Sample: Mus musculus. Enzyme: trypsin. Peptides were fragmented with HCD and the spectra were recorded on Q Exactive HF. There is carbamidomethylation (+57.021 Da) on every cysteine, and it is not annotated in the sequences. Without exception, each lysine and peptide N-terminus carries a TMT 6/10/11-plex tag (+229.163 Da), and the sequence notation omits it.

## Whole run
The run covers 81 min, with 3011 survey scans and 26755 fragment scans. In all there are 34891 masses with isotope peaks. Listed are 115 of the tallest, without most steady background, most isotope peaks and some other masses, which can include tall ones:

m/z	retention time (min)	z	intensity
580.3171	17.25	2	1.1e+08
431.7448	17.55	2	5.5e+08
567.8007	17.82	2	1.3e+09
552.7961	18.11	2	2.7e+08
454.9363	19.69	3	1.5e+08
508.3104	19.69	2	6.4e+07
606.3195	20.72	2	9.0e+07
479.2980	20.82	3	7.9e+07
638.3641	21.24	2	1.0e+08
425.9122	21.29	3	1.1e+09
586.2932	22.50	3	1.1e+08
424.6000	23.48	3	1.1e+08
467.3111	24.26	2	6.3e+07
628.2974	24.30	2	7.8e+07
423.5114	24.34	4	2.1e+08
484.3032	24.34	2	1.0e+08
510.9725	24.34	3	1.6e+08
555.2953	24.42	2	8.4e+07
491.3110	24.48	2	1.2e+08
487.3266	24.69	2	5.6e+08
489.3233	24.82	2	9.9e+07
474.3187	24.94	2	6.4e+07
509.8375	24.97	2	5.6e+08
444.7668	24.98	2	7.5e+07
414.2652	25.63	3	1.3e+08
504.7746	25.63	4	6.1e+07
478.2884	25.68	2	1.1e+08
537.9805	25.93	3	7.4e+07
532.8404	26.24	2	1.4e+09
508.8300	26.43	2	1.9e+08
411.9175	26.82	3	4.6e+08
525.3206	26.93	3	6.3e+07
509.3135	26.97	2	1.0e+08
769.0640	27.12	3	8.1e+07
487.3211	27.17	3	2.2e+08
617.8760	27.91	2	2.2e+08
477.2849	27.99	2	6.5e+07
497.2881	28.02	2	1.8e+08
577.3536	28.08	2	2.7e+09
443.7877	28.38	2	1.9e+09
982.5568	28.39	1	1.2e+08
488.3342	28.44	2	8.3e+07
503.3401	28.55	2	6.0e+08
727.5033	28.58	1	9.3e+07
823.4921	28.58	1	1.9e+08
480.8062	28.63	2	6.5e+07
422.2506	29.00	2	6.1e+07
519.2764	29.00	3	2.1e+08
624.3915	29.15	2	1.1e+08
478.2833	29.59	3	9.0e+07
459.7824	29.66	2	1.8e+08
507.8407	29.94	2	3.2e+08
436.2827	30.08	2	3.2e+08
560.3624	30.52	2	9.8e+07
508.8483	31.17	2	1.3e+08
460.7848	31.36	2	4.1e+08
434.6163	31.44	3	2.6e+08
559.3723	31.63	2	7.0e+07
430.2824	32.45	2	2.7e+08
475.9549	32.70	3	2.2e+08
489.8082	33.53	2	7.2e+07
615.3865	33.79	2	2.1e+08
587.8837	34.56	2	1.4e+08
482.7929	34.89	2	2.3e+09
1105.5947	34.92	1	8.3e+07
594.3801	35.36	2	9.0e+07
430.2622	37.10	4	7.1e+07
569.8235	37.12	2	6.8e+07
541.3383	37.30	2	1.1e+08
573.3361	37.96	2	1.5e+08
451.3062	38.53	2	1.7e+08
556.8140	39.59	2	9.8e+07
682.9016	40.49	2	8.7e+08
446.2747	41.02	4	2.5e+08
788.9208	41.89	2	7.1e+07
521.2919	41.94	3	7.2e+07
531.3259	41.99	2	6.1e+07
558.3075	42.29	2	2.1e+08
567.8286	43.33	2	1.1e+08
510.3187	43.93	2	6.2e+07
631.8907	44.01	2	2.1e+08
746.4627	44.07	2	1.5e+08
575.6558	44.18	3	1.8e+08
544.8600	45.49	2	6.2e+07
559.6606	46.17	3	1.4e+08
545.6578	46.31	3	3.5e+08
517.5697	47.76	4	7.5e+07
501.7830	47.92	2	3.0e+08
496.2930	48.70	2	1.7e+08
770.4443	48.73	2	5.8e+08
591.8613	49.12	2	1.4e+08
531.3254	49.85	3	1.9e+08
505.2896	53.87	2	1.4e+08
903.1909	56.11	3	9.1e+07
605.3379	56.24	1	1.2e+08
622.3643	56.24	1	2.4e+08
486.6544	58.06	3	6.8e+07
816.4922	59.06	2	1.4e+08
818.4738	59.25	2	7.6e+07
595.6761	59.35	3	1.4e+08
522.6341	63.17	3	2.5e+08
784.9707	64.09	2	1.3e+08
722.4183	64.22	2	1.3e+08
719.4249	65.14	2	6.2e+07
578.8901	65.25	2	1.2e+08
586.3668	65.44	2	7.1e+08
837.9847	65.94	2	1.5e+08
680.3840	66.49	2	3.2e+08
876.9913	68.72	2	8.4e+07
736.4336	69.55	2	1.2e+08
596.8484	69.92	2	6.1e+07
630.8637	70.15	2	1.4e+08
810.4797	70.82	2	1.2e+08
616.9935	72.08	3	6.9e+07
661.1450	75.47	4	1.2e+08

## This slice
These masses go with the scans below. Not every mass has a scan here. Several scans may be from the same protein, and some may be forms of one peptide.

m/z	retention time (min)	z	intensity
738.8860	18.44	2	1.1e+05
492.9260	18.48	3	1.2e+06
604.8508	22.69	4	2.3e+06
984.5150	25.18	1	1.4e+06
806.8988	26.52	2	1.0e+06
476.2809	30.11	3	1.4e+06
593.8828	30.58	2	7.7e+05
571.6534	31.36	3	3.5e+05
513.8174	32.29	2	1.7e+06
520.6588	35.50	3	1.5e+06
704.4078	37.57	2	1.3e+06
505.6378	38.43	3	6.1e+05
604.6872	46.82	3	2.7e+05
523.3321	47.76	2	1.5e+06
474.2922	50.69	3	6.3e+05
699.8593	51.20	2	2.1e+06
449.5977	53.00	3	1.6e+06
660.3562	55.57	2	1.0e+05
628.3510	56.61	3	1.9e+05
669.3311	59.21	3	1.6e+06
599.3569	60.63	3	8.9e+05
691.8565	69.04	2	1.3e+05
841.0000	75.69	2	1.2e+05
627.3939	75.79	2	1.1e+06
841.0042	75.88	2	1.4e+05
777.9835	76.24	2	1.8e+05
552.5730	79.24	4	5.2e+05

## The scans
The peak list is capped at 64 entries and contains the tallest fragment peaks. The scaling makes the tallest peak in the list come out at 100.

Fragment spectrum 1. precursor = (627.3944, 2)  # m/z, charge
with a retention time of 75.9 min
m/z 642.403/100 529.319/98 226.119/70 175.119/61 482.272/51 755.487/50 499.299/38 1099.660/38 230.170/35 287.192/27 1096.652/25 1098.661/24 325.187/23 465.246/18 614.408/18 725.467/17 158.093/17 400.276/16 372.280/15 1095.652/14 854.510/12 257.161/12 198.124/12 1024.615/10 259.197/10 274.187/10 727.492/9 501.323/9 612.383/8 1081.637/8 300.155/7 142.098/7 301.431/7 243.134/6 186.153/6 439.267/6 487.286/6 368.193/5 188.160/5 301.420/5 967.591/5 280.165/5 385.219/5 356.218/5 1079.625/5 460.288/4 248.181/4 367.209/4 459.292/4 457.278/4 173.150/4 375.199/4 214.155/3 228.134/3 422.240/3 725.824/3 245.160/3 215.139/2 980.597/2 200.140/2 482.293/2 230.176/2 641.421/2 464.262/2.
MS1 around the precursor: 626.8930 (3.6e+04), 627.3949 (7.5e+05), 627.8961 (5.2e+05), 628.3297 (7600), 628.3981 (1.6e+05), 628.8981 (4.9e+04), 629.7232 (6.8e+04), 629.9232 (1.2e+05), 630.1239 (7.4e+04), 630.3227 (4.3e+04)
Fragment assignments: y1 +R at 175.119; y2 +V at 274.187; y4 +PQ at 499.299; y5 +I at 612.383; y6 +L at 725.467; y7 +E at 854.510; y8 +I at 967.591; b1 +G at 287.192; b2 +I at 400.276; b3 +E at 529.319; b4 +L at 642.403; b5 +I at 755.487; b7 +PQ at 980.597; y1-NH3 at 158.093; y2-NH3 at 257.161; y3-NH3 at 385.219; y4-NH3 at 482.272; a1 at 259.197; a2 at 372.280; a3 at 501.323; a4 at 614.408; a5 at 727.492; internal-PQ-CO at 198.124; internal-QV-CO at 200.140; internal-IE-CO at 215.139; internal-PQ at 226.119; internal-QV at 228.134; internal-IE at 243.134; internal-PQV at 325.187; internal-IEL at 356.218; tag ion at 230.170
Possible identities:
1) GIELIPQVR [99%]
Source protein: 1-phosphatidylinositol 4,5-bisphosphate phosphodiesterase (Plcb4, Q91UZ1)

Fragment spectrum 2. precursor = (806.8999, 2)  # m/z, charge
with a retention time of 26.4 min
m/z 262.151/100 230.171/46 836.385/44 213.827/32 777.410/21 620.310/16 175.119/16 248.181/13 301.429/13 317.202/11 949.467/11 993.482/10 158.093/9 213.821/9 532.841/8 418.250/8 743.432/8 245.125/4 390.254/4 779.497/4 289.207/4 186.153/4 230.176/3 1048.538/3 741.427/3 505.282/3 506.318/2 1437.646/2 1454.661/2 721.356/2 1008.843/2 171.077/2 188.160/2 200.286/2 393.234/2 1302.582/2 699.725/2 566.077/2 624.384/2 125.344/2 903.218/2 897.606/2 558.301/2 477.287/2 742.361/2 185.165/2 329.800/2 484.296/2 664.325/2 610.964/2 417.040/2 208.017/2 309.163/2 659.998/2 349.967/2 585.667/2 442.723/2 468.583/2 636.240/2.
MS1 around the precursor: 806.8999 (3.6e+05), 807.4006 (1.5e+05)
Fragment assignments: y1 +R at 175.119; y2 +S at 262.151; y6 at 664.325; y7 +L at 777.410; y9 +TD at 993.482; b1 +S at 317.202; b2 +T at 418.250; b3 +S at 505.282; b4 +D at 620.310; b5 +T at 721.356; b6 +D at 836.385; b7 +L at 949.467; b8 +V at 1048.538; y1-NH3 at 158.093; y2-NH3 at 245.125; a1 at 289.207; a2 at 390.254; a3 at 477.287; tag ion at 230.171
Possible identities:
1) STSDTDLVTSDSR [99%]
Source protein: E3 ubiquitin-protein ligase HECW1 (Hecw1, Q8K4P8)

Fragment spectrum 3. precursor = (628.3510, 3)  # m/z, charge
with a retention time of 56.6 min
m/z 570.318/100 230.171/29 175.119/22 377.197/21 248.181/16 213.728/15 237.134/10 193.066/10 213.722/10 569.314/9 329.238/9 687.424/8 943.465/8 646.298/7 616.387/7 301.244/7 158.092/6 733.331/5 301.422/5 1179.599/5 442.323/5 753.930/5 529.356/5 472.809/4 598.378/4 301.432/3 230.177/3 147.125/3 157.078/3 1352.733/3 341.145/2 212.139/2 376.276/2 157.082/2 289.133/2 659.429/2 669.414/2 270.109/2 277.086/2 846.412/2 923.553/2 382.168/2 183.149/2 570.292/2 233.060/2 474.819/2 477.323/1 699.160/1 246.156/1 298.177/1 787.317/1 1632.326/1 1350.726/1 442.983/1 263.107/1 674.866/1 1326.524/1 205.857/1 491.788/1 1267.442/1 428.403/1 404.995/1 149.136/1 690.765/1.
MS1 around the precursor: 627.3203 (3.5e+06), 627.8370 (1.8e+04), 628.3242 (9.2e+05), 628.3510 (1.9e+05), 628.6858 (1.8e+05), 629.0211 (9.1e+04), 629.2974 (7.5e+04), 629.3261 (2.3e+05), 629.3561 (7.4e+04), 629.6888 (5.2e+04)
Fragment assignments: y1 +R at 175.119; y3 +AM at 377.197; y6 +PGD at 646.298; y7 +S at 733.331; y8 +L at 846.412; y9 +P at 943.465; b1 +V at 329.238; b2 +L at 442.323; b3 +S at 529.356; b4 +S at 616.387; b5 +A at 687.424; b13^2 at 753.930; y1-NH3 at 158.092; y2-NH3 at 289.133; y11-NH3 at 1179.599; b4-H2O at 598.378; b5-H2O at 669.414; b7-NH3 at 923.553; a1 at 301.244; a5 at 659.429; internal-PGD at 270.109; internal-PLS at 298.177; internal-PGDA at 341.145; tag ion at 230.171
Possible identities:
1) VLSSAPRPLSPGDAMR [99%]
Source protein: Zinc finger RNA binding protein 2 (Zfr2, E9Q5M4)

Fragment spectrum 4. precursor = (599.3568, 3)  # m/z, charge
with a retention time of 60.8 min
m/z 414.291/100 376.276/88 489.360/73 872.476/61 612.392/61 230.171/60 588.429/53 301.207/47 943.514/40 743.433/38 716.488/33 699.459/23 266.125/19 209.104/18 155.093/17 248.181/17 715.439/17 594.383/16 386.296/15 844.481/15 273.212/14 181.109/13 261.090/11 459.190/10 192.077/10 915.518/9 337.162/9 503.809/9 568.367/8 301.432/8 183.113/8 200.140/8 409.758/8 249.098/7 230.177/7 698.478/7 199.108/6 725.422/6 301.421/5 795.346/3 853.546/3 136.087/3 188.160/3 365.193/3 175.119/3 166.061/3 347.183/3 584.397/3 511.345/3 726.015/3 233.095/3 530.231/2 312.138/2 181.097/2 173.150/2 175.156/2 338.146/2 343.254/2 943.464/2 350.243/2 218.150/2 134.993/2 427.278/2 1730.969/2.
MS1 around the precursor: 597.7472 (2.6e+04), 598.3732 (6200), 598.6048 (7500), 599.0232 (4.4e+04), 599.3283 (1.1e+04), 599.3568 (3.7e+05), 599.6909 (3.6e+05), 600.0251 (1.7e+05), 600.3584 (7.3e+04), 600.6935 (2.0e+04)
Fragment assignments: y1 +K at 376.276; y2 +I at 489.360; y3 +V at 588.429; y4 +Q at 716.488; y5 +H at 853.546; y5^2 at 427.278; b1 +A at 301.207; b2 +L at 414.291; b3 +P at 511.345; b4 +T at 612.392; b5 +M at 743.433; b6 +E at 872.476; b7 +A at 943.514; y4-H2O at 698.478; y4-NH3 at 699.459; b4-H2O at 594.383; b5-H2O at 725.422; a1 at 273.212; a2 at 386.296; a4 at 584.397; a5 at 715.439; a6 at 844.481; a7 at 915.518; internal-PT-H2O at 181.097; internal-AH-CO at 181.109; internal-PT at 199.108; internal-AH at 209.104; internal-TM at 233.095; internal-ME at 261.090; internal-HQ at 266.125; internal-AHQ at 337.162; internal-EAH at 338.146; internal-HQV at 365.193; internal-PTME at 459.190; internal-PTMEA at 530.231; tag ion at 230.171
Possible identities:
1) ALPTMEAHQVIK [99%]
Source protein: E3 ubiquitin-protein ligase MYCBP2 (Mycbp2, Q7TPH6)

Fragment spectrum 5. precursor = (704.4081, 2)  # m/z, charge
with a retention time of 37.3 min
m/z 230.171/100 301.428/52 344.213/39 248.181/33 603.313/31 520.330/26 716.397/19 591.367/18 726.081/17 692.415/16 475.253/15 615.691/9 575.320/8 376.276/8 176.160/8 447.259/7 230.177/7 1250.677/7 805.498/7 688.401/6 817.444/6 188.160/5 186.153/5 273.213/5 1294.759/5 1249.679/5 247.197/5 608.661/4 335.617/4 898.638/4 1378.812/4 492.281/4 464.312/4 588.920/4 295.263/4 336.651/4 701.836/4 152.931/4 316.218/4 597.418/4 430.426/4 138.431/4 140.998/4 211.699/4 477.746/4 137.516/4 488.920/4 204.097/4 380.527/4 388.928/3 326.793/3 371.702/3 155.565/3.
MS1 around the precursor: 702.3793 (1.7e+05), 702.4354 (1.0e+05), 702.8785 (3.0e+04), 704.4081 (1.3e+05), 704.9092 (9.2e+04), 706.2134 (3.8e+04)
Fragment assignments: y1 +K at 376.276; y3 +GS at 520.330; y4 +A at 591.367; y5 +T at 692.415; y6 +L at 805.498; b1 +N at 344.213; b2 +M at 475.253; b3 +Q at 603.313; b4 +L at 716.397; b5 +T at 817.444; a1 at 316.218; a2 at 447.259; a3 at 575.320; a4 at 688.401; tag ion at 230.171
Possible identities:
1) NMQLTAGSK [99%]
Source protein: Pre-mRNA-splicing factor SPF27 (Bcas2, Q9D287)

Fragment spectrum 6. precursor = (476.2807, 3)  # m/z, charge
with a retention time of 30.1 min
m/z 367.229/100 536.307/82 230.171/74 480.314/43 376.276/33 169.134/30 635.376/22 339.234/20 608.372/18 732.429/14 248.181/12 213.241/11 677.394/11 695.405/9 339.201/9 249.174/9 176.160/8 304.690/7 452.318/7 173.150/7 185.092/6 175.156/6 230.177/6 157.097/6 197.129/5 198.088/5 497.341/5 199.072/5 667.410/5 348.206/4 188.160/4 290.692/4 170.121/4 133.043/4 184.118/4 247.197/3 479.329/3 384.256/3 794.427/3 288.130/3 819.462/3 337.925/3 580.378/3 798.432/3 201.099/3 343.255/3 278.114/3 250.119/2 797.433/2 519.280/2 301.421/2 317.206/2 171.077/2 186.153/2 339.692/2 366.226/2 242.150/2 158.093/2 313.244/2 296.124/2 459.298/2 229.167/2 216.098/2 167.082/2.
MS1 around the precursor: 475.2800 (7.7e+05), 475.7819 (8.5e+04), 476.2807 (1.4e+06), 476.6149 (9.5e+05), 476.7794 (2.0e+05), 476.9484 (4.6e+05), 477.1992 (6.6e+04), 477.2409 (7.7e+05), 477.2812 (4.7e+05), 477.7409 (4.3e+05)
Fragment assignments: y1 +K at 376.276; y2 +C at 536.307; y3 +V at 635.376; y4 +P at 732.429; y5 +S at 819.462; b1 +H at 367.229; b1^2 at 184.118; b2 +L at 480.314; b3 +Q at 608.372; b3^2 at 304.690; b4 +S at 695.405; b4^2 at 348.206; y2-NH3 at 519.280; b4-H2O at 677.394; b4-H2O^2 at 339.201; b4-NH3^2 at 339.692; a1 at 339.234; a2 at 452.318; a3 at 580.378; a4 at 667.410; internal-SP-CO at 157.097; internal-SP-H2O at 167.082; internal-PV-CO at 169.134; internal-SP at 185.092; internal-PV at 197.129; internal-QS-H2O at 198.088; internal-QS at 216.098; internal-LQ at 242.150; immonium C(cam) at 133.043; tag ion at 230.171
Possible identities:
1) HLQSPVCK [99%]
Source protein: N-terminal EF-hand calcium-binding protein 2 (Necab2, Q91ZP9)

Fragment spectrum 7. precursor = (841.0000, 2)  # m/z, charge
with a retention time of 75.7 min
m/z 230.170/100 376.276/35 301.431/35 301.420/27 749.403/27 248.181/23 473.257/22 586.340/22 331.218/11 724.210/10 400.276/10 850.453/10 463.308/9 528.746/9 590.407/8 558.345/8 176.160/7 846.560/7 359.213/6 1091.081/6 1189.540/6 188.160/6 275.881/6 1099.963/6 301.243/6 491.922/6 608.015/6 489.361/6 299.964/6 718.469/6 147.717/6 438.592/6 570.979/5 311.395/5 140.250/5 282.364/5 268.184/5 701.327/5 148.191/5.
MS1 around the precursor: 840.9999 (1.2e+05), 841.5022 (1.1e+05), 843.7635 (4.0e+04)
Fragment assignments: y1 +K at 376.276; y2 +L at 489.361; y3 +T at 590.407; y4 +Q at 718.469; b1 +E at 359.213; b2 +N at 473.257; b3 +L at 586.340; b4 +Y at 749.403; b5 +T at 850.453; a1 at 331.218; a3 at 558.345; tag ion at 230.170
Possible identities:
1) ENLYTIQTLK [99%]
Source protein: Epsin-3 (Epn3, Q91W69)

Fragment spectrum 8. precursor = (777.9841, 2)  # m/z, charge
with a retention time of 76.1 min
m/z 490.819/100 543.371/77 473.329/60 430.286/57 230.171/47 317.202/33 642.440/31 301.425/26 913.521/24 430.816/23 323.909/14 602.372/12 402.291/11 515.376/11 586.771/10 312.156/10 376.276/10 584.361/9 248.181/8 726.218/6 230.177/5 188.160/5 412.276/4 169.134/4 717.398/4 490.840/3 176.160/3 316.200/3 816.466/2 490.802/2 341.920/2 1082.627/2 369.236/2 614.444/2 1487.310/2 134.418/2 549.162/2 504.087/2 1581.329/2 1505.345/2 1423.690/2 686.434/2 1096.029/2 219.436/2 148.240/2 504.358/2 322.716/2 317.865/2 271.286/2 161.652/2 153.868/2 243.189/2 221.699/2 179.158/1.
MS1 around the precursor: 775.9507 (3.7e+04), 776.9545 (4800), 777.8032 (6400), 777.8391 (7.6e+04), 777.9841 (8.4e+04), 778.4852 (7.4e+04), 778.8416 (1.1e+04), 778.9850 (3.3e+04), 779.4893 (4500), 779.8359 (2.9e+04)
Fragment assignments: y1 +K at 376.276; y2 +P at 473.329; y3 +E at 602.372; y4 +D at 717.398; y5 +V at 816.466; y6 +P at 913.521; b1 +S at 317.202; b2 +L at 430.286; b3 +L at 543.371; b4 +V at 642.440; b8 at 1082.627; y3-H2O at 584.361; b2-H2O at 412.276; a2 at 402.291; a3 at 515.376; a4 at 614.444; internal-PVD at 312.156; tag ion at 230.171
Possible identities:
1) SLLVPVDEPK [99%]
Source protein: a variant or close relative of E3 ubiquitin-protein ligase MYCBP2 (Mycbp2, Q7TPH6)

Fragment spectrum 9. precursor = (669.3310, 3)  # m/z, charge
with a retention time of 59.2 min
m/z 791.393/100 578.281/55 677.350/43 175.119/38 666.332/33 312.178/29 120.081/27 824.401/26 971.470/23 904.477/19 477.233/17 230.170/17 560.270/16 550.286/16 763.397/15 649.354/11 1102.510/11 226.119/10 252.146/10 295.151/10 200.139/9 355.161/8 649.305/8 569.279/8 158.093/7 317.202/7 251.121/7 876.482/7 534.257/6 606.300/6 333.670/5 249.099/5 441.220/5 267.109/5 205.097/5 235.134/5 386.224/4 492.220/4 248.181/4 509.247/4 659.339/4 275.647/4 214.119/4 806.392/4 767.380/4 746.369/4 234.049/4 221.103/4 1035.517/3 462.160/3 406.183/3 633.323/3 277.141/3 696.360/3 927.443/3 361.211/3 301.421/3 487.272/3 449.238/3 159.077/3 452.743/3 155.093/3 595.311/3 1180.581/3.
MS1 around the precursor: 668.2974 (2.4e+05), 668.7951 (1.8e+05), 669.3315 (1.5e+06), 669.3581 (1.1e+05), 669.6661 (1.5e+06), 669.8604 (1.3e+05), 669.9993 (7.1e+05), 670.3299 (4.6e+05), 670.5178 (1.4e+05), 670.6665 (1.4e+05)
Fragment assignments: y1 +R at 175.119; y2 +H at 312.178; y3 +E at 441.220; y4 +Q at 569.279; y5 +P at 666.332; y5^2 at 333.670; y6 +T at 767.380; y7 +G at 824.401; y8 +F at 971.470; y9 +M at 1102.510; b1 +S at 317.202; b2 +C at 477.233; b3 +T at 578.281; b4 +V at 677.350; b5 +N at 791.393; b6 +I at 904.477; b7 +M at 1035.517; y1-NH3 at 158.093; y2-NH3 at 295.151; y5-NH3 at 649.305; y7-H2O at 806.392; b3-H2O at 560.270; b4-H2O at 659.339; a2 at 449.238; a3 at 550.286; a4 at 649.354; a5 at 763.397; a6 at 876.482; internal-GT at 159.077; internal-FG at 205.097; internal-VN at 214.119; internal-PQ at 226.119; internal-EH-H2O at 249.099; internal-EH at 267.109; internal-PQE at 355.161; internal-PQEH at 492.220; immonium F at 120.081; tag ion at 230.170
Possible identities:
1) SCTVNIMFGTPQEHR [99%]
Source protein: Nuclear receptor coactivator 5 (Ncoa5, Q91W39)

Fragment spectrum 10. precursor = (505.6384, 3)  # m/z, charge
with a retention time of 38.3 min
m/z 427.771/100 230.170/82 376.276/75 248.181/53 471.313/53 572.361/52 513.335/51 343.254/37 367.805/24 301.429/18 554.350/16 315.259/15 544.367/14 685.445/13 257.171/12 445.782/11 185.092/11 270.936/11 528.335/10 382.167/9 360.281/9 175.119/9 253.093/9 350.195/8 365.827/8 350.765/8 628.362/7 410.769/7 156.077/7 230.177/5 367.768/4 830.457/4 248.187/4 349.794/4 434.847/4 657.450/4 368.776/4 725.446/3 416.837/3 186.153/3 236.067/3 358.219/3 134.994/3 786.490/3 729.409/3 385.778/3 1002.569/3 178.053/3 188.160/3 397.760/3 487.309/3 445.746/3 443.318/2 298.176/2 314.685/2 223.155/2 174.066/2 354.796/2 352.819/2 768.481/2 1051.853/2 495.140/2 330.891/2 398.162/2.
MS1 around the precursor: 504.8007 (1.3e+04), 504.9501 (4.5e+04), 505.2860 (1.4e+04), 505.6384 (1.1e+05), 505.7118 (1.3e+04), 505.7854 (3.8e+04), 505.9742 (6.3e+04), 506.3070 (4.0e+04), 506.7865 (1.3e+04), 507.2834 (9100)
Fragment assignments: y1 +K at 376.276; y2 +H at 513.335; y2^2 at 257.171; y3 +D at 628.362; y3^2 at 314.685; y4 +T at 729.409; y5 +T at 830.457; b1 +I at 343.254; b2 +Q at 471.313; b3 +T at 572.361; b4 +L at 685.445; b5 +T at 786.490; b7 +TD at 1002.569; b3-H2O at 554.350; b5-H2O at 768.481; a1 at 315.259; a2 at 443.318; a3 at 544.367; a4 at 657.450; internal-DH at 253.093; tag ion at 230.170
Possible identities:
1) IQTLTTDHK [99%]
Source protein: 1-phosphatidylinositol 4,5-bisphosphate phosphodiesterase (Plcb4, Q91UZ1)

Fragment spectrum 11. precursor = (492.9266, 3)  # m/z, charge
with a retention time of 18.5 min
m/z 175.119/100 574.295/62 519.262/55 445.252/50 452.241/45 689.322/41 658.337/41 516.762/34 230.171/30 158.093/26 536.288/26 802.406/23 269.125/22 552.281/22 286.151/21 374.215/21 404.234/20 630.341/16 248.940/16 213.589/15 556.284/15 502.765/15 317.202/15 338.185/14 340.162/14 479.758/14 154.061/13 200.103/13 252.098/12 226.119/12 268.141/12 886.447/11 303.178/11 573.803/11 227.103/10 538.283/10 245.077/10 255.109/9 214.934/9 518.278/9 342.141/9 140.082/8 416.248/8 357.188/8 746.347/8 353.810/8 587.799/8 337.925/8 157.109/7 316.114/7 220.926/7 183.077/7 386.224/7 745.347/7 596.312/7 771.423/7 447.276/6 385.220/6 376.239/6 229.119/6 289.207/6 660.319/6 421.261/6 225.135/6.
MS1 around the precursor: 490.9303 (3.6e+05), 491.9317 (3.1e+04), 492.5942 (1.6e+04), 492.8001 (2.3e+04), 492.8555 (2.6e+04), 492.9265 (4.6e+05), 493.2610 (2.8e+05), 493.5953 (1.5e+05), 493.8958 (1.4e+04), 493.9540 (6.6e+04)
Fragment assignments: y1 +R at 175.119; y2 +Q at 303.178; y3 +A at 374.215; y4 +A at 445.252; y5 +E at 574.295; y6 +D at 689.322; y7 +L at 802.406; y8^2 +R at 479.758; b1 +S at 317.202; b2 +S at 404.234; b3 +D at 519.262; b4^2 +R at 338.185; b6^2 +LD at 452.241; b7^2 +E at 516.762; b8^2 +A at 552.281; b9^2 +A at 587.799; y1-H2O at 157.109; y1-NH3 at 158.093; y2-NH3 at 286.151; y3-NH3 at 357.188; y5-H2O at 556.284; b2-H2O at 386.224; b4-NH3 at 658.337; b5-NH3 at 771.423; b6-NH3 at 886.447; a1 at 289.207; a2 at 376.239; internal-AQ at 200.103; internal-LD at 229.119; internal-DE at 245.077; internal-DEA at 316.114; internal-DRL at 385.220; tag ion at 230.171
Possible identities:
1) SSDRLDEAAQR [99%]
Source protein: Pre-mRNA-splicing factor SYF1 (Xab2, Q9DCD2)

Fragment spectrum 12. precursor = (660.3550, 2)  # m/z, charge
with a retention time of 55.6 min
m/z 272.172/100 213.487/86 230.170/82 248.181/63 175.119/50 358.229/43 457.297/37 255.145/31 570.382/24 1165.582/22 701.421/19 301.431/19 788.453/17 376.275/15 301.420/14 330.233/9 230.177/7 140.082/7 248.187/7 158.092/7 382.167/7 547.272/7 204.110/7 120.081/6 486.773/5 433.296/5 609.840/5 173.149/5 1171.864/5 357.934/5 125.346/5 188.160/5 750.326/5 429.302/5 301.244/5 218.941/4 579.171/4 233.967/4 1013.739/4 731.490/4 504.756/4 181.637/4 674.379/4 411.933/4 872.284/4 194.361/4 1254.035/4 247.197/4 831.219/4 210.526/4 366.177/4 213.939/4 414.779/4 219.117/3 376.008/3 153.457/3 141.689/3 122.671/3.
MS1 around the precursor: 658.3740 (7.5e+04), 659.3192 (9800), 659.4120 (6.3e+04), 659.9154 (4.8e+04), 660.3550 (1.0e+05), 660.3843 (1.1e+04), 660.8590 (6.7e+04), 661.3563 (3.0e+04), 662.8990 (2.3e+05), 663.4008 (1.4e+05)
Fragment assignments: y1 +R at 175.119; y2 +P at 272.172; y6 at 750.326; b1 +Q at 358.229; b2 +V at 457.297; b3 +L at 570.382; b4 +M at 701.421; b5 +S at 788.453; y1-NH3 at 158.092; y2-NH3 at 255.145; a1 at 330.233; a2 at 429.302; tag ion at 230.170
Possible identities:
1) QVLMSMEPR [99%]
Source protein: Delphilin (Grid2ip, Q0QWG9)

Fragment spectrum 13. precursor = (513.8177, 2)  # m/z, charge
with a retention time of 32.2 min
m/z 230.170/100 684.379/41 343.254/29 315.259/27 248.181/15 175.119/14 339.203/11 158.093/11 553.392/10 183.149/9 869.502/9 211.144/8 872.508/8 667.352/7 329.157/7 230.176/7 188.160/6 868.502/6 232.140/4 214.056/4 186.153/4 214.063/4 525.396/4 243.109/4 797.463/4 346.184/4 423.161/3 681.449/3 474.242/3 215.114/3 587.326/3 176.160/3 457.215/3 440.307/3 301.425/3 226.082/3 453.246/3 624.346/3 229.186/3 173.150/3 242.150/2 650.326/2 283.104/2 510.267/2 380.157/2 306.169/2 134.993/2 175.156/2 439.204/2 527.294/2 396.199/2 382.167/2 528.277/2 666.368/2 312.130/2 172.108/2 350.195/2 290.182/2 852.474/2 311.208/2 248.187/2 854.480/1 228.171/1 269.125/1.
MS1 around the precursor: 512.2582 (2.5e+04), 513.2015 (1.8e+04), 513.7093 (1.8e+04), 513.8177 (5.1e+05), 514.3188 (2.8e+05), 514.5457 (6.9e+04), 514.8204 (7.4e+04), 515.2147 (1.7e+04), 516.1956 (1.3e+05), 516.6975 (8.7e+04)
Fragment assignments: y1 +R at 175.119; y2 +G at 232.140; y3 +N at 346.184; y4 +Q at 474.242; y5 +L at 587.326; y6 +P at 684.379; b1 +I at 343.254; b2 +P at 440.307; b3 +L at 553.392; b4 +Q at 681.449; y1-NH3 at 158.093; y2-NH3 at 215.114; y3-NH3 at 329.157; y4-NH3 at 457.215; y6-NH3 at 667.352; a1 at 315.259; a3 at 525.396; internal-PLQ at 339.203; internal-PLQN at 453.246; internal-PLQNG at 510.267; tag ion at 230.170
Possible identities:
1) IPLQNGR [99%]
Source protein: E3 ubiquitin-protein ligase HECW1 (Hecw1, Q8K4P8)

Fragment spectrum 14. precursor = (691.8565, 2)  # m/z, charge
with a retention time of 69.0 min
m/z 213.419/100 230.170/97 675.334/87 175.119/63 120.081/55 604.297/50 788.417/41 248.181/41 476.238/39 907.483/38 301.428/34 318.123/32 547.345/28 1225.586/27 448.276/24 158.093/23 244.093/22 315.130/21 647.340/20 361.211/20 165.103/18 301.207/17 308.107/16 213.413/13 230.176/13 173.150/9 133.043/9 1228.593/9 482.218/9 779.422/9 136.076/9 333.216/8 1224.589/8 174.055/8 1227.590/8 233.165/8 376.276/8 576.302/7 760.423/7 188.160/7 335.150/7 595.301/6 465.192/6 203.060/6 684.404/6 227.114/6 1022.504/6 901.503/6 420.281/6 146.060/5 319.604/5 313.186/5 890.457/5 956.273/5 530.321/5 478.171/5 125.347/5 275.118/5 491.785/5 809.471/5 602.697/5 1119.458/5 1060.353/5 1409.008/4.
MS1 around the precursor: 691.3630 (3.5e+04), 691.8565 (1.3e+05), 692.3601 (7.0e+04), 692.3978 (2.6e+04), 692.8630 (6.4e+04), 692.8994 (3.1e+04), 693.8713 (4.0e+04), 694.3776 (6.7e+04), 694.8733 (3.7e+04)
Fragment assignments: y1 +R at 175.119; y2 +C at 335.150; y3 +F at 482.218; y4 +I at 595.301; y6 +AI at 779.422; y7 +Q at 907.483; y8 +D at 1022.504; b1 +M at 361.211; b2 +D at 476.238; b3 +Q at 604.297; b4 +A at 675.334; b5 +I at 788.417; b6 +I at 901.503; y1-NH3 at 158.093; y2-NH3 at 318.123; y3-NH3 at 465.192; y7-NH3 at 890.457; a1 at 333.216; a3 at 576.302; a4 at 647.340; a5 at 760.423; internal-DQ at 244.093; internal-FC at 308.107; internal-QAI at 313.186; internal-DQA at 315.130; immonium F at 120.081; immonium C(cam) at 133.043; tag ion at 230.170
Possible identities:
1) MDQAIIFCR [90%]
Source protein: ATP-dependent RNA helicase DDX1 (Ddx1, Q91VR5)

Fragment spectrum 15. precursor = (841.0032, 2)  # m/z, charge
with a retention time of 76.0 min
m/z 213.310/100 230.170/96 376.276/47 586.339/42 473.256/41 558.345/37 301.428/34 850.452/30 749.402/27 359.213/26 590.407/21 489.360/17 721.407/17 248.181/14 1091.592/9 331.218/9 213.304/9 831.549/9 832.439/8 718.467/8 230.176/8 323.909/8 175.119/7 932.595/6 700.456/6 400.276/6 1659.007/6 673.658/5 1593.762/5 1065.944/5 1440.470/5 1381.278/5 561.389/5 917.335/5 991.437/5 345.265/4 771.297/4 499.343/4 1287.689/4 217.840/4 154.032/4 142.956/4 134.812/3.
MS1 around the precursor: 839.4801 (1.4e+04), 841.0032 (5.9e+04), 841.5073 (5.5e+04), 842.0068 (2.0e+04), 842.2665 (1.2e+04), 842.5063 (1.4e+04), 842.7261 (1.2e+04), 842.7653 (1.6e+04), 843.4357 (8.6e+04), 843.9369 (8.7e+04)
The same precursor as scan 7 and at about the same time. Recurring here: scan 7's b2, b3, b4, b5, y1, y2, y3 and y4.
Fragment assignments: y1 +K at 376.276; y2 +L at 489.360; y3 +T at 590.407; y4 +Q at 718.467; y5 +I at 831.549; y6 +T at 932.595; b1 +E at 359.213; b2 +N at 473.256; b3 +L at 586.339; b4 +Y at 749.402; b5 +T at 850.452; b7 +IQ at 1091.592; y4-H2O at 700.456; b5-H2O at 832.439; a1 at 331.218; a3 at 558.345; a4 at 721.407; tag ion at 230.170
Possible identities:
1) ENLYTIQTLK [99%]
Source protein: Epsin-3 (Epn3, Q91W69)

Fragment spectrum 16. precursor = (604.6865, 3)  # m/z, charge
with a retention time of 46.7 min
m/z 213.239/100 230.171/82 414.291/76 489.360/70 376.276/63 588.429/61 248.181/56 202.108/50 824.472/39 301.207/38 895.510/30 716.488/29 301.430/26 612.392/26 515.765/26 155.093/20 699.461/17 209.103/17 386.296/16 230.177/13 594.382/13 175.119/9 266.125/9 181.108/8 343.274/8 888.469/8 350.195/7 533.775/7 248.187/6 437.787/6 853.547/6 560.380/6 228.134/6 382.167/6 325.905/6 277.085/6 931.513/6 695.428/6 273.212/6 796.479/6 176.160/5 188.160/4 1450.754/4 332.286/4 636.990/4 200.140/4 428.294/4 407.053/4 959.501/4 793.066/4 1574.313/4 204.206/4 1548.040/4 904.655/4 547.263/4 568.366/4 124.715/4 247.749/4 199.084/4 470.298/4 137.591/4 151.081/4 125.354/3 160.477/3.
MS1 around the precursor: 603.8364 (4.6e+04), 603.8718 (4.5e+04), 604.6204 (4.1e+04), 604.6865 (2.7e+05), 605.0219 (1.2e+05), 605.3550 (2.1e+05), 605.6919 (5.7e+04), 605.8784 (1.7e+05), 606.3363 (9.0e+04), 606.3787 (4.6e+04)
Against scan 4, the neutral mass is about 15.99 Da heavier. Shared peaks include that scan's b1, b2, b4, y1, y2, y3, y4 and y5. Moved by the same mass: that scan's b6 to 888.469, b7 to 959.501.
Fragment assignments: y1 +K at 376.276; y2 +I at 489.360; y3 +V at 588.429; y4 +Q at 716.488; y5 +H at 853.547; b1 +A at 301.207; b2 +L at 414.291; b4 +PT at 612.392; b6 +M[+15.9949]E at 888.469; b7 +A at 959.501; y4-NH3 at 699.461; b4-H2O at 594.382; b5-CH4SO at 695.428; b6-CH4SO at 824.472; b7-CH4SO at 895.510; a1 at 273.212; a2 at 386.296; a7 at 931.513; tag ion at 230.171
Possible identities:
1) ALPTM[+15.9949]EAHQVIK [99%]
Source protein: E3 ubiquitin-protein ligase MYCBP2 (Mycbp2, Q7TPH6)

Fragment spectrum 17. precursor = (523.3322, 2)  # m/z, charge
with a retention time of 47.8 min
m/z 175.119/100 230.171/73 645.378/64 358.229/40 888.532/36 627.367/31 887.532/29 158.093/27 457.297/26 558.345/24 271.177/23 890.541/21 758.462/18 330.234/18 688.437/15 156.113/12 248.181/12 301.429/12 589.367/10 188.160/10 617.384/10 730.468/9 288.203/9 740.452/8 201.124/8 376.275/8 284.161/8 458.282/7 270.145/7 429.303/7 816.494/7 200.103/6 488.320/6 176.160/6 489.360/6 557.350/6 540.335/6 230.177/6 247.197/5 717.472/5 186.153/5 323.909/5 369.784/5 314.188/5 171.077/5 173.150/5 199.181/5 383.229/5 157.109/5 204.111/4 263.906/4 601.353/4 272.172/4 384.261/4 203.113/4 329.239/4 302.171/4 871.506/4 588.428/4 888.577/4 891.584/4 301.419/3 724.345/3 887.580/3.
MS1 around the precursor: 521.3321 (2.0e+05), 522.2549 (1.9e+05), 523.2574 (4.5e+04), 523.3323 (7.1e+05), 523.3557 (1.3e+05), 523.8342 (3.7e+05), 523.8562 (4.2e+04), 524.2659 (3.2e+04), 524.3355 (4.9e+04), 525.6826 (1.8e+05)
Fragment assignments: y1 +R at 175.119; y2 +L at 288.203; y4 +SL at 488.320; y5 +T at 589.367; y6 +V at 688.437; b1 +Q at 358.229; b2 +V at 457.297; b3 +T at 558.345; b4 +S at 645.378; b5 +L at 758.462; y1-H2O at 157.109; y1-NH3 at 158.093; y2-NH3 at 271.177; y3-NH3 at 384.261; b3-H2O at 540.335; b4-H2O at 627.367; b5-H2O at 740.452; a1 at 330.234; a2 at 429.303; a4 at 617.384; a5 at 730.468; internal-VT at 201.124; internal-TSL-H2O at 284.161; internal-TSL at 302.171; tag ion at 230.171
Possible identities:
1) QVTSLLR [98%]
Source protein: E3 ubiquitin-protein ligase MYCBP2 (Mycbp2, Q7TPH6)

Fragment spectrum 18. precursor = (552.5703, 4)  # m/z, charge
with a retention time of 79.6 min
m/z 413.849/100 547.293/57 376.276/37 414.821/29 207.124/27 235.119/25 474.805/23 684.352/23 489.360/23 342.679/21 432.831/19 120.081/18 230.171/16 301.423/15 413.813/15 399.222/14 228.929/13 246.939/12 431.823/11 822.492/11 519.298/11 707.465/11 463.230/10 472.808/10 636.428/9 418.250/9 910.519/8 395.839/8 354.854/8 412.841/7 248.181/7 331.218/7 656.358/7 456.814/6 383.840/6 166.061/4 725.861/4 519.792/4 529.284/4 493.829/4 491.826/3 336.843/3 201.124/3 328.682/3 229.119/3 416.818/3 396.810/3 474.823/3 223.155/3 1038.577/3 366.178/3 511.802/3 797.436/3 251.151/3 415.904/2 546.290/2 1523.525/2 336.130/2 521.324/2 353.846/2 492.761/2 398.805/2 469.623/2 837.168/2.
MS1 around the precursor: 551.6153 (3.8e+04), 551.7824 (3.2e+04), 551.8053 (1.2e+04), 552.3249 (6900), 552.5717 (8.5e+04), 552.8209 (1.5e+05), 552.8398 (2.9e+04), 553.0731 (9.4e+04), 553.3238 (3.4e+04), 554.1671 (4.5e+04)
Fragment assignments: y1 +K at 376.276; y2 +L at 489.360; y3 +F at 636.428; y4 +A at 707.465; y5 +D at 822.492; b1 +T at 331.218; b2 +S at 418.250; b3 +E at 547.293; b4 +H at 684.352; b4^2 at 342.679; b5 +L at 797.436; b5^2 at 399.222; b6 +L at 910.519; b7 +Q at 1038.577; b7^2 at 519.792; b3-H2O at 529.284; a3 at 519.298; a4 at 656.358; internal-HID at 366.178; internal-PHID at 463.230; immonium F at 120.081; tag ion at 230.171
Possible identities:
1) TSEHLLQPHIDAFLK [99%]
Source protein: Multimerin-2 (Mmrn2, A6H6E2)

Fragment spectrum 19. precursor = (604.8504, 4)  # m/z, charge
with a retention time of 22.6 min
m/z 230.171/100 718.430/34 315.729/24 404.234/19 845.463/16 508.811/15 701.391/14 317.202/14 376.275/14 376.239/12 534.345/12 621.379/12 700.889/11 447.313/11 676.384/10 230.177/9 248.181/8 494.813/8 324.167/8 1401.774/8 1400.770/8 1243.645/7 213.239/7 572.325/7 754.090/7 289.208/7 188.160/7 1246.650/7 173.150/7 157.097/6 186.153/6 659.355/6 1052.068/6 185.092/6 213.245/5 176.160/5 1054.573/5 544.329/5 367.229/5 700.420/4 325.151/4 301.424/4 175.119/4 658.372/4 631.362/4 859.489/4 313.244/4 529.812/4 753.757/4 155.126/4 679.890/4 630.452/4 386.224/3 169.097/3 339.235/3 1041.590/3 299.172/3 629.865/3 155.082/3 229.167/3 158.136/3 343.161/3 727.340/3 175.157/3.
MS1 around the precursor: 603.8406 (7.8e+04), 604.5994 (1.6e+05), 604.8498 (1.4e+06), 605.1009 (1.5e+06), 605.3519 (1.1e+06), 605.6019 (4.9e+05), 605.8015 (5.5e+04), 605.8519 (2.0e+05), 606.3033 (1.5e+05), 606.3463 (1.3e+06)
Fragment assignments: y1 +K at 376.275; y2 +A at 447.313; y3 +S at 534.345; y4 +S at 621.379; y5 +P at 718.430; y8^2 +PSR at 529.812; y12 at 1400.770; y12^2 at 700.889; b1 +S at 317.202; b2 +S at 404.234; b4 +PA at 572.325; b5 +S at 659.355; b6^2 +K at 508.811; b10^2 at 679.890; y5-H2O at 700.420; y8-NH3 at 1041.590; b2-H2O at 386.224; a1 at 289.208; a2 at 376.239; a4 at 544.329; a5 at 631.362; internal-SPAS at 343.161; tag ion at 230.171; y12^2 M+1 at 701.391; y12 M+1 at 1401.774
Possible identities:
1) SSPASKPGSTPSRPSSAK [99%]
Source protein: Microtubule-associated protein RP/EB family member 2 (Mapre2, Q8R001)

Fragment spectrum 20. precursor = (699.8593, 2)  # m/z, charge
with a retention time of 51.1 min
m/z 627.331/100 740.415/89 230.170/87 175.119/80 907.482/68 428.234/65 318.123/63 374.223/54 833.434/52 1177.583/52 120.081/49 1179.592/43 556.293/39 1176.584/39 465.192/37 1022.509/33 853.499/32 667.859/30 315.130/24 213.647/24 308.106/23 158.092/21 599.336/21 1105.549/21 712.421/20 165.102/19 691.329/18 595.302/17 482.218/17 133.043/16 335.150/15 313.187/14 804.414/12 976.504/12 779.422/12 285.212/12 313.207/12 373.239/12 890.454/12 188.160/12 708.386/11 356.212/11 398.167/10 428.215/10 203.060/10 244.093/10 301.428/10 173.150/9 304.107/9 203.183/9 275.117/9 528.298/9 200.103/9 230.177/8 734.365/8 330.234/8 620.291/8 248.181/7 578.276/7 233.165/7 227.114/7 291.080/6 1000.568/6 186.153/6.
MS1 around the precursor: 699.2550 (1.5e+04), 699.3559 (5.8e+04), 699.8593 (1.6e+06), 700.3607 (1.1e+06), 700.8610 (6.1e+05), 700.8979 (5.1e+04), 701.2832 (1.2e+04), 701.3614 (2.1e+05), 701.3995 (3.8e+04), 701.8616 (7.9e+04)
Compared with scan 14, the neutral mass is about 16.01 Da heavier. The peaks in common include scan 14's y1, y2, y3, y4, y6, y7 and y8. Moved by the same mass: that scan's b3 to 620.291, b4 to 691.329, b5 to 804.414.
Fragment assignments: y1 +R at 175.119; y2 +C at 335.150; y3 +F at 482.218; y4 +I at 595.302; y5 +I at 708.386; y6 +A at 779.422; y7 +Q at 907.482; y8 +D at 1022.509; b3 +M[+15.9949]DQ at 620.291; b4 +A at 691.329; b5 +I at 804.414; y1-NH3 at 158.092; y2-NH3 at 318.123; y3-NH3 at 465.192; y4-NH3 at 578.276; y7-NH3 at 890.454; b2-CH4SO at 428.234; b3-CH4SO at 556.293; b4-CH4SO at 627.331; b5-CH4SO at 740.415; b6-CH4SO at 853.499; b7-CH4SO at 1000.568; parent-CH4SO^2 at 667.859; internal-QAI at 313.187; internal-DQA at 315.130; internal-DQAI at 428.215; immonium F at 120.081; immonium C(cam) at 133.043; tag ion at 230.170
Possible identities:
1) M[+15.9949]DQAIIFCR [99%]
Source protein: ATP-dependent RNA helicase DDX1 (Ddx1, Q91VR5)

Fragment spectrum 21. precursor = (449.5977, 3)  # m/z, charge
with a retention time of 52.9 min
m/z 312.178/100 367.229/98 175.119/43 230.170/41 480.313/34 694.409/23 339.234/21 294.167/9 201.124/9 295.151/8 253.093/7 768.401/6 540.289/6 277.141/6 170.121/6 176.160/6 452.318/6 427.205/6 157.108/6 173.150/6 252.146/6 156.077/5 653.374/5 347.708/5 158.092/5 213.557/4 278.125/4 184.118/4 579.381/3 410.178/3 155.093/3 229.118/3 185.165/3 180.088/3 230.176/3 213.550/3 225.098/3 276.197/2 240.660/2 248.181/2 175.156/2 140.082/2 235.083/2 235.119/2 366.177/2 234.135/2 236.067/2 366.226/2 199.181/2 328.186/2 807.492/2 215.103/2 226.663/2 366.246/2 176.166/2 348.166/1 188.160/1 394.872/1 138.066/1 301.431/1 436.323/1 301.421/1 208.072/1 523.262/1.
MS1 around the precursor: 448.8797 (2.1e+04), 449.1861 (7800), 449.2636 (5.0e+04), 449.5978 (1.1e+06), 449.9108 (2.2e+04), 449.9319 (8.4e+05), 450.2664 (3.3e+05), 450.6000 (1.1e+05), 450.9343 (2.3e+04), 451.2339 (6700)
Fragment assignments: y1 +R at 175.119; y2 +H at 312.178; y3 +D at 427.205; y4 +L at 540.289; y5 +L at 653.374; y6 +D at 768.401; b1 +H at 367.229; b1^2 at 184.118; b2 +L at 480.313; b2^2 at 240.660; b3 +V at 579.381; b4 +D at 694.409; b4^2 at 347.708; b5 +L at 807.492; y1-H2O at 157.108; y1-NH3 at 158.092; y2-H2O at 294.167; y2-NH3 at 295.151; y3-NH3 at 410.178; y4-NH3 at 523.262; a1 at 339.234; a2 at 452.318; internal-DL-CO at 201.124; internal-VD at 215.103; internal-DH-CO at 225.098; internal-DL at 229.118; internal-DH at 253.093; internal-LVD at 328.186; internal-LDH at 366.177; tag ion at 230.170
Possible identities:
1) HLVDLLDHR [99%]
Source protein: Plakophilin-4 (Pkp4, Q68FH0)

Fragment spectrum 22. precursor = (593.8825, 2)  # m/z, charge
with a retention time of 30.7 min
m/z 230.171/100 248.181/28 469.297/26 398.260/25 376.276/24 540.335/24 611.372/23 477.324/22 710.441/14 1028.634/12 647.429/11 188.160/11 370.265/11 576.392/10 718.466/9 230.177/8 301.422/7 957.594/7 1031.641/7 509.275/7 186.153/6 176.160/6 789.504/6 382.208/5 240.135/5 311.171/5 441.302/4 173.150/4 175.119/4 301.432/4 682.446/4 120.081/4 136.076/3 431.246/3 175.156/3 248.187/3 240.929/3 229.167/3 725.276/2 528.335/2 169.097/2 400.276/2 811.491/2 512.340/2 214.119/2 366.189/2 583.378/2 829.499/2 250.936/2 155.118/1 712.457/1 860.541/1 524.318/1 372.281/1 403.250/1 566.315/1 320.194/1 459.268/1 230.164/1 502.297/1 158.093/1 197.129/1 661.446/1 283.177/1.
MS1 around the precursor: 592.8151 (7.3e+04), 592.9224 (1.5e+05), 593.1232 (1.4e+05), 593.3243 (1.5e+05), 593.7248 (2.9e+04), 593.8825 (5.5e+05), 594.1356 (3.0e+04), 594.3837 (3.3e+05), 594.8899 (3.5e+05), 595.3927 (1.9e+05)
Fragment assignments: y1 +K at 376.276; y2 +T at 477.324; y3 +V at 576.392; y4 +A at 647.429; y5 +A at 718.466; y6 +A at 789.504; y7 +A at 860.541; b2 +PA at 398.260; b3 +A at 469.297; b4 +A at 540.335; b5 +A at 611.372; b6 +V at 710.441; b7 +T at 811.491; a2 at 370.265; a3 at 441.302; a4 at 512.340; a5 at 583.378; a6 at 682.446; internal-AAA at 214.119; tag ion at 230.171
Possible identities:
1) PAAAAVTK [99%]
Source protein: Histone H1.2 (H1-2, P15864)

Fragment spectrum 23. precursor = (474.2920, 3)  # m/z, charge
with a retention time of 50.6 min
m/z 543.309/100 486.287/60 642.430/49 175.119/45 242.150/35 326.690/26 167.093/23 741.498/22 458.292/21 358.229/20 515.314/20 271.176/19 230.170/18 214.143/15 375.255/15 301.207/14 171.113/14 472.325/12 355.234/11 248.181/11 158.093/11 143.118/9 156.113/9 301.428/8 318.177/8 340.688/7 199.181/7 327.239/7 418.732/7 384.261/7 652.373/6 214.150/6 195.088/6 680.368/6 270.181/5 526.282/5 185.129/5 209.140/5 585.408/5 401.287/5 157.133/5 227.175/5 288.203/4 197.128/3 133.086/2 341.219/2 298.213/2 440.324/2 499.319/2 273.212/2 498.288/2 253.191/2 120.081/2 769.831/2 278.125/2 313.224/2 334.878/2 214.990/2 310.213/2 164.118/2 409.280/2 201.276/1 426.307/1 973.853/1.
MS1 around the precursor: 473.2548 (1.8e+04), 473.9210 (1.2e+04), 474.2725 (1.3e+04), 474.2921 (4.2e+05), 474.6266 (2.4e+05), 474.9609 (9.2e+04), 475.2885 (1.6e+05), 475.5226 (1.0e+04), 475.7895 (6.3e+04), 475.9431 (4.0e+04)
Fragment assignments: y1 +R at 175.119; y2 +L at 288.203; y3 +L at 401.287; y4 +A at 472.325; y5 +L at 585.408; y6 +G at 642.430; y7 +V at 741.498; b1 +A at 301.207; b2 +G at 358.229; b3 +Q at 486.287; b4 +G at 543.309; b5 +H at 680.368; b5^2 at 340.688; b7^2 +VG at 418.732; y1-NH3 at 158.093; y2-NH3 at 271.176; y3-NH3 at 384.261; b4-NH3 at 526.282; a1 at 273.212; a3 at 458.292; a4 at 515.314; a5 at 652.373; internal-GL-CO at 143.118; internal-LA-CO at 157.133; internal-GH-CO at 167.093; internal-GL at 171.113; internal-LA at 185.129; internal-GH at 195.088; internal-LL-CO at 199.181; internal-LL at 227.175; internal-GLA at 242.150; internal-VGL at 270.181; internal-LAL at 298.213; internal-VGLA at 341.219; internal-GLAL at 355.234; tag ion at 230.170
Possible identities:
1) AGQGHVGLALLR [99%]
Source protein: Iron-sulfur cluster assembly factor IBA57, mitochondrial (Iba57, Q8CAK1)

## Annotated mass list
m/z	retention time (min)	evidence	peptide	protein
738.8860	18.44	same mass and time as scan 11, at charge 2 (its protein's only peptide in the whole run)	SSDRLDEAAQR	Xab2 (rests on one peptide)
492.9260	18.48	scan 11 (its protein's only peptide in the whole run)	SSDRLDEAAQR	Xab2 (rests on one peptide)
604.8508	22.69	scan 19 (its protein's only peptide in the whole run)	SSPASKPGSTPSRPSSAK	Mapre2 (rests on one peptide)
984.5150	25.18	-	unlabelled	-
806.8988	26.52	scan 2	STSDTDLVTSDSR	Hecw1
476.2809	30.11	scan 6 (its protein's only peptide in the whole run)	HLQSPVCK	Necab2 (rests on one peptide)
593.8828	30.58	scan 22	PAAAAVTK	H1-2
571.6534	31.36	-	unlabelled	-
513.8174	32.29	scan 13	IPLQNGR	Hecw1
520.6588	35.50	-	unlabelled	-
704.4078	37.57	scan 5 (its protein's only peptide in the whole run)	NMQLTAGSK	Bcas2 (rests on one peptide)
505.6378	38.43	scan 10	IQTLTTDHK	Plcb4
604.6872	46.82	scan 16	ALPTM[+15.9949]EAHQVIK	Mycbp2
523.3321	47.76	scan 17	QVTSLLR	Mycbp2
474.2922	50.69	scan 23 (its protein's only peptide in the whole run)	AGQGHVGLALLR	Iba57 (rests on one peptide)
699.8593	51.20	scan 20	M[+15.9949]DQAIIFCR	Ddx1
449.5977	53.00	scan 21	HLVDLLDHR	Pkp4
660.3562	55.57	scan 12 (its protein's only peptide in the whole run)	QVLMSMEPR	Grid2ip (rests on one peptide)
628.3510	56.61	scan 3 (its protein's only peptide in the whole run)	VLSSAPRPLSPGDAMR	Zfr2 (rests on one peptide)
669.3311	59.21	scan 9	SCTVNIMFGTPQEHR	Ncoa5
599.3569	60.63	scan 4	ALPTMEAHQVIK	Mycbp2
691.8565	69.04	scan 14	MDQAIIFCR	Ddx1
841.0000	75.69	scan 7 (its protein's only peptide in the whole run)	ENLYTIQTLK	Epn3 (rests on one peptide)
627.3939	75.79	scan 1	GIELIPQVR	Plcb4
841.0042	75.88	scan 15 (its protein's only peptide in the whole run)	ENLYTIQTLK	Epn3 (rests on one peptide)
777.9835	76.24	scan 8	SLLVPVDEPK	a variant or close relative of Mycbp2
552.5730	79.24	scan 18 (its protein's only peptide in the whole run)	TSEHLLQPHIDAFLK	Mmrn2 (rests on one peptide)

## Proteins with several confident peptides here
- Scans 1 and 10: 2 peptides of 1-phosphatidylinositol 4,5-bisphosphate phosphodiesterase (Plcb4, Q91UZ1). These scans cover residues 910-918 and 1002-1010 of its 1175 residues.
- Scans 2 and 13: 2 peptides of E3 ubiquitin-protein ligase HECW1 (Hecw1, Q8K4P8). These scans cover residues 66-78 and 1049-1055 of its 1604 residues.
- Scans 4, 8, 16 and 17: 3 peptides of E3 ubiquitin-protein ligase MYCBP2 (Mycbp2, Q7TPH6) or of its close relatives.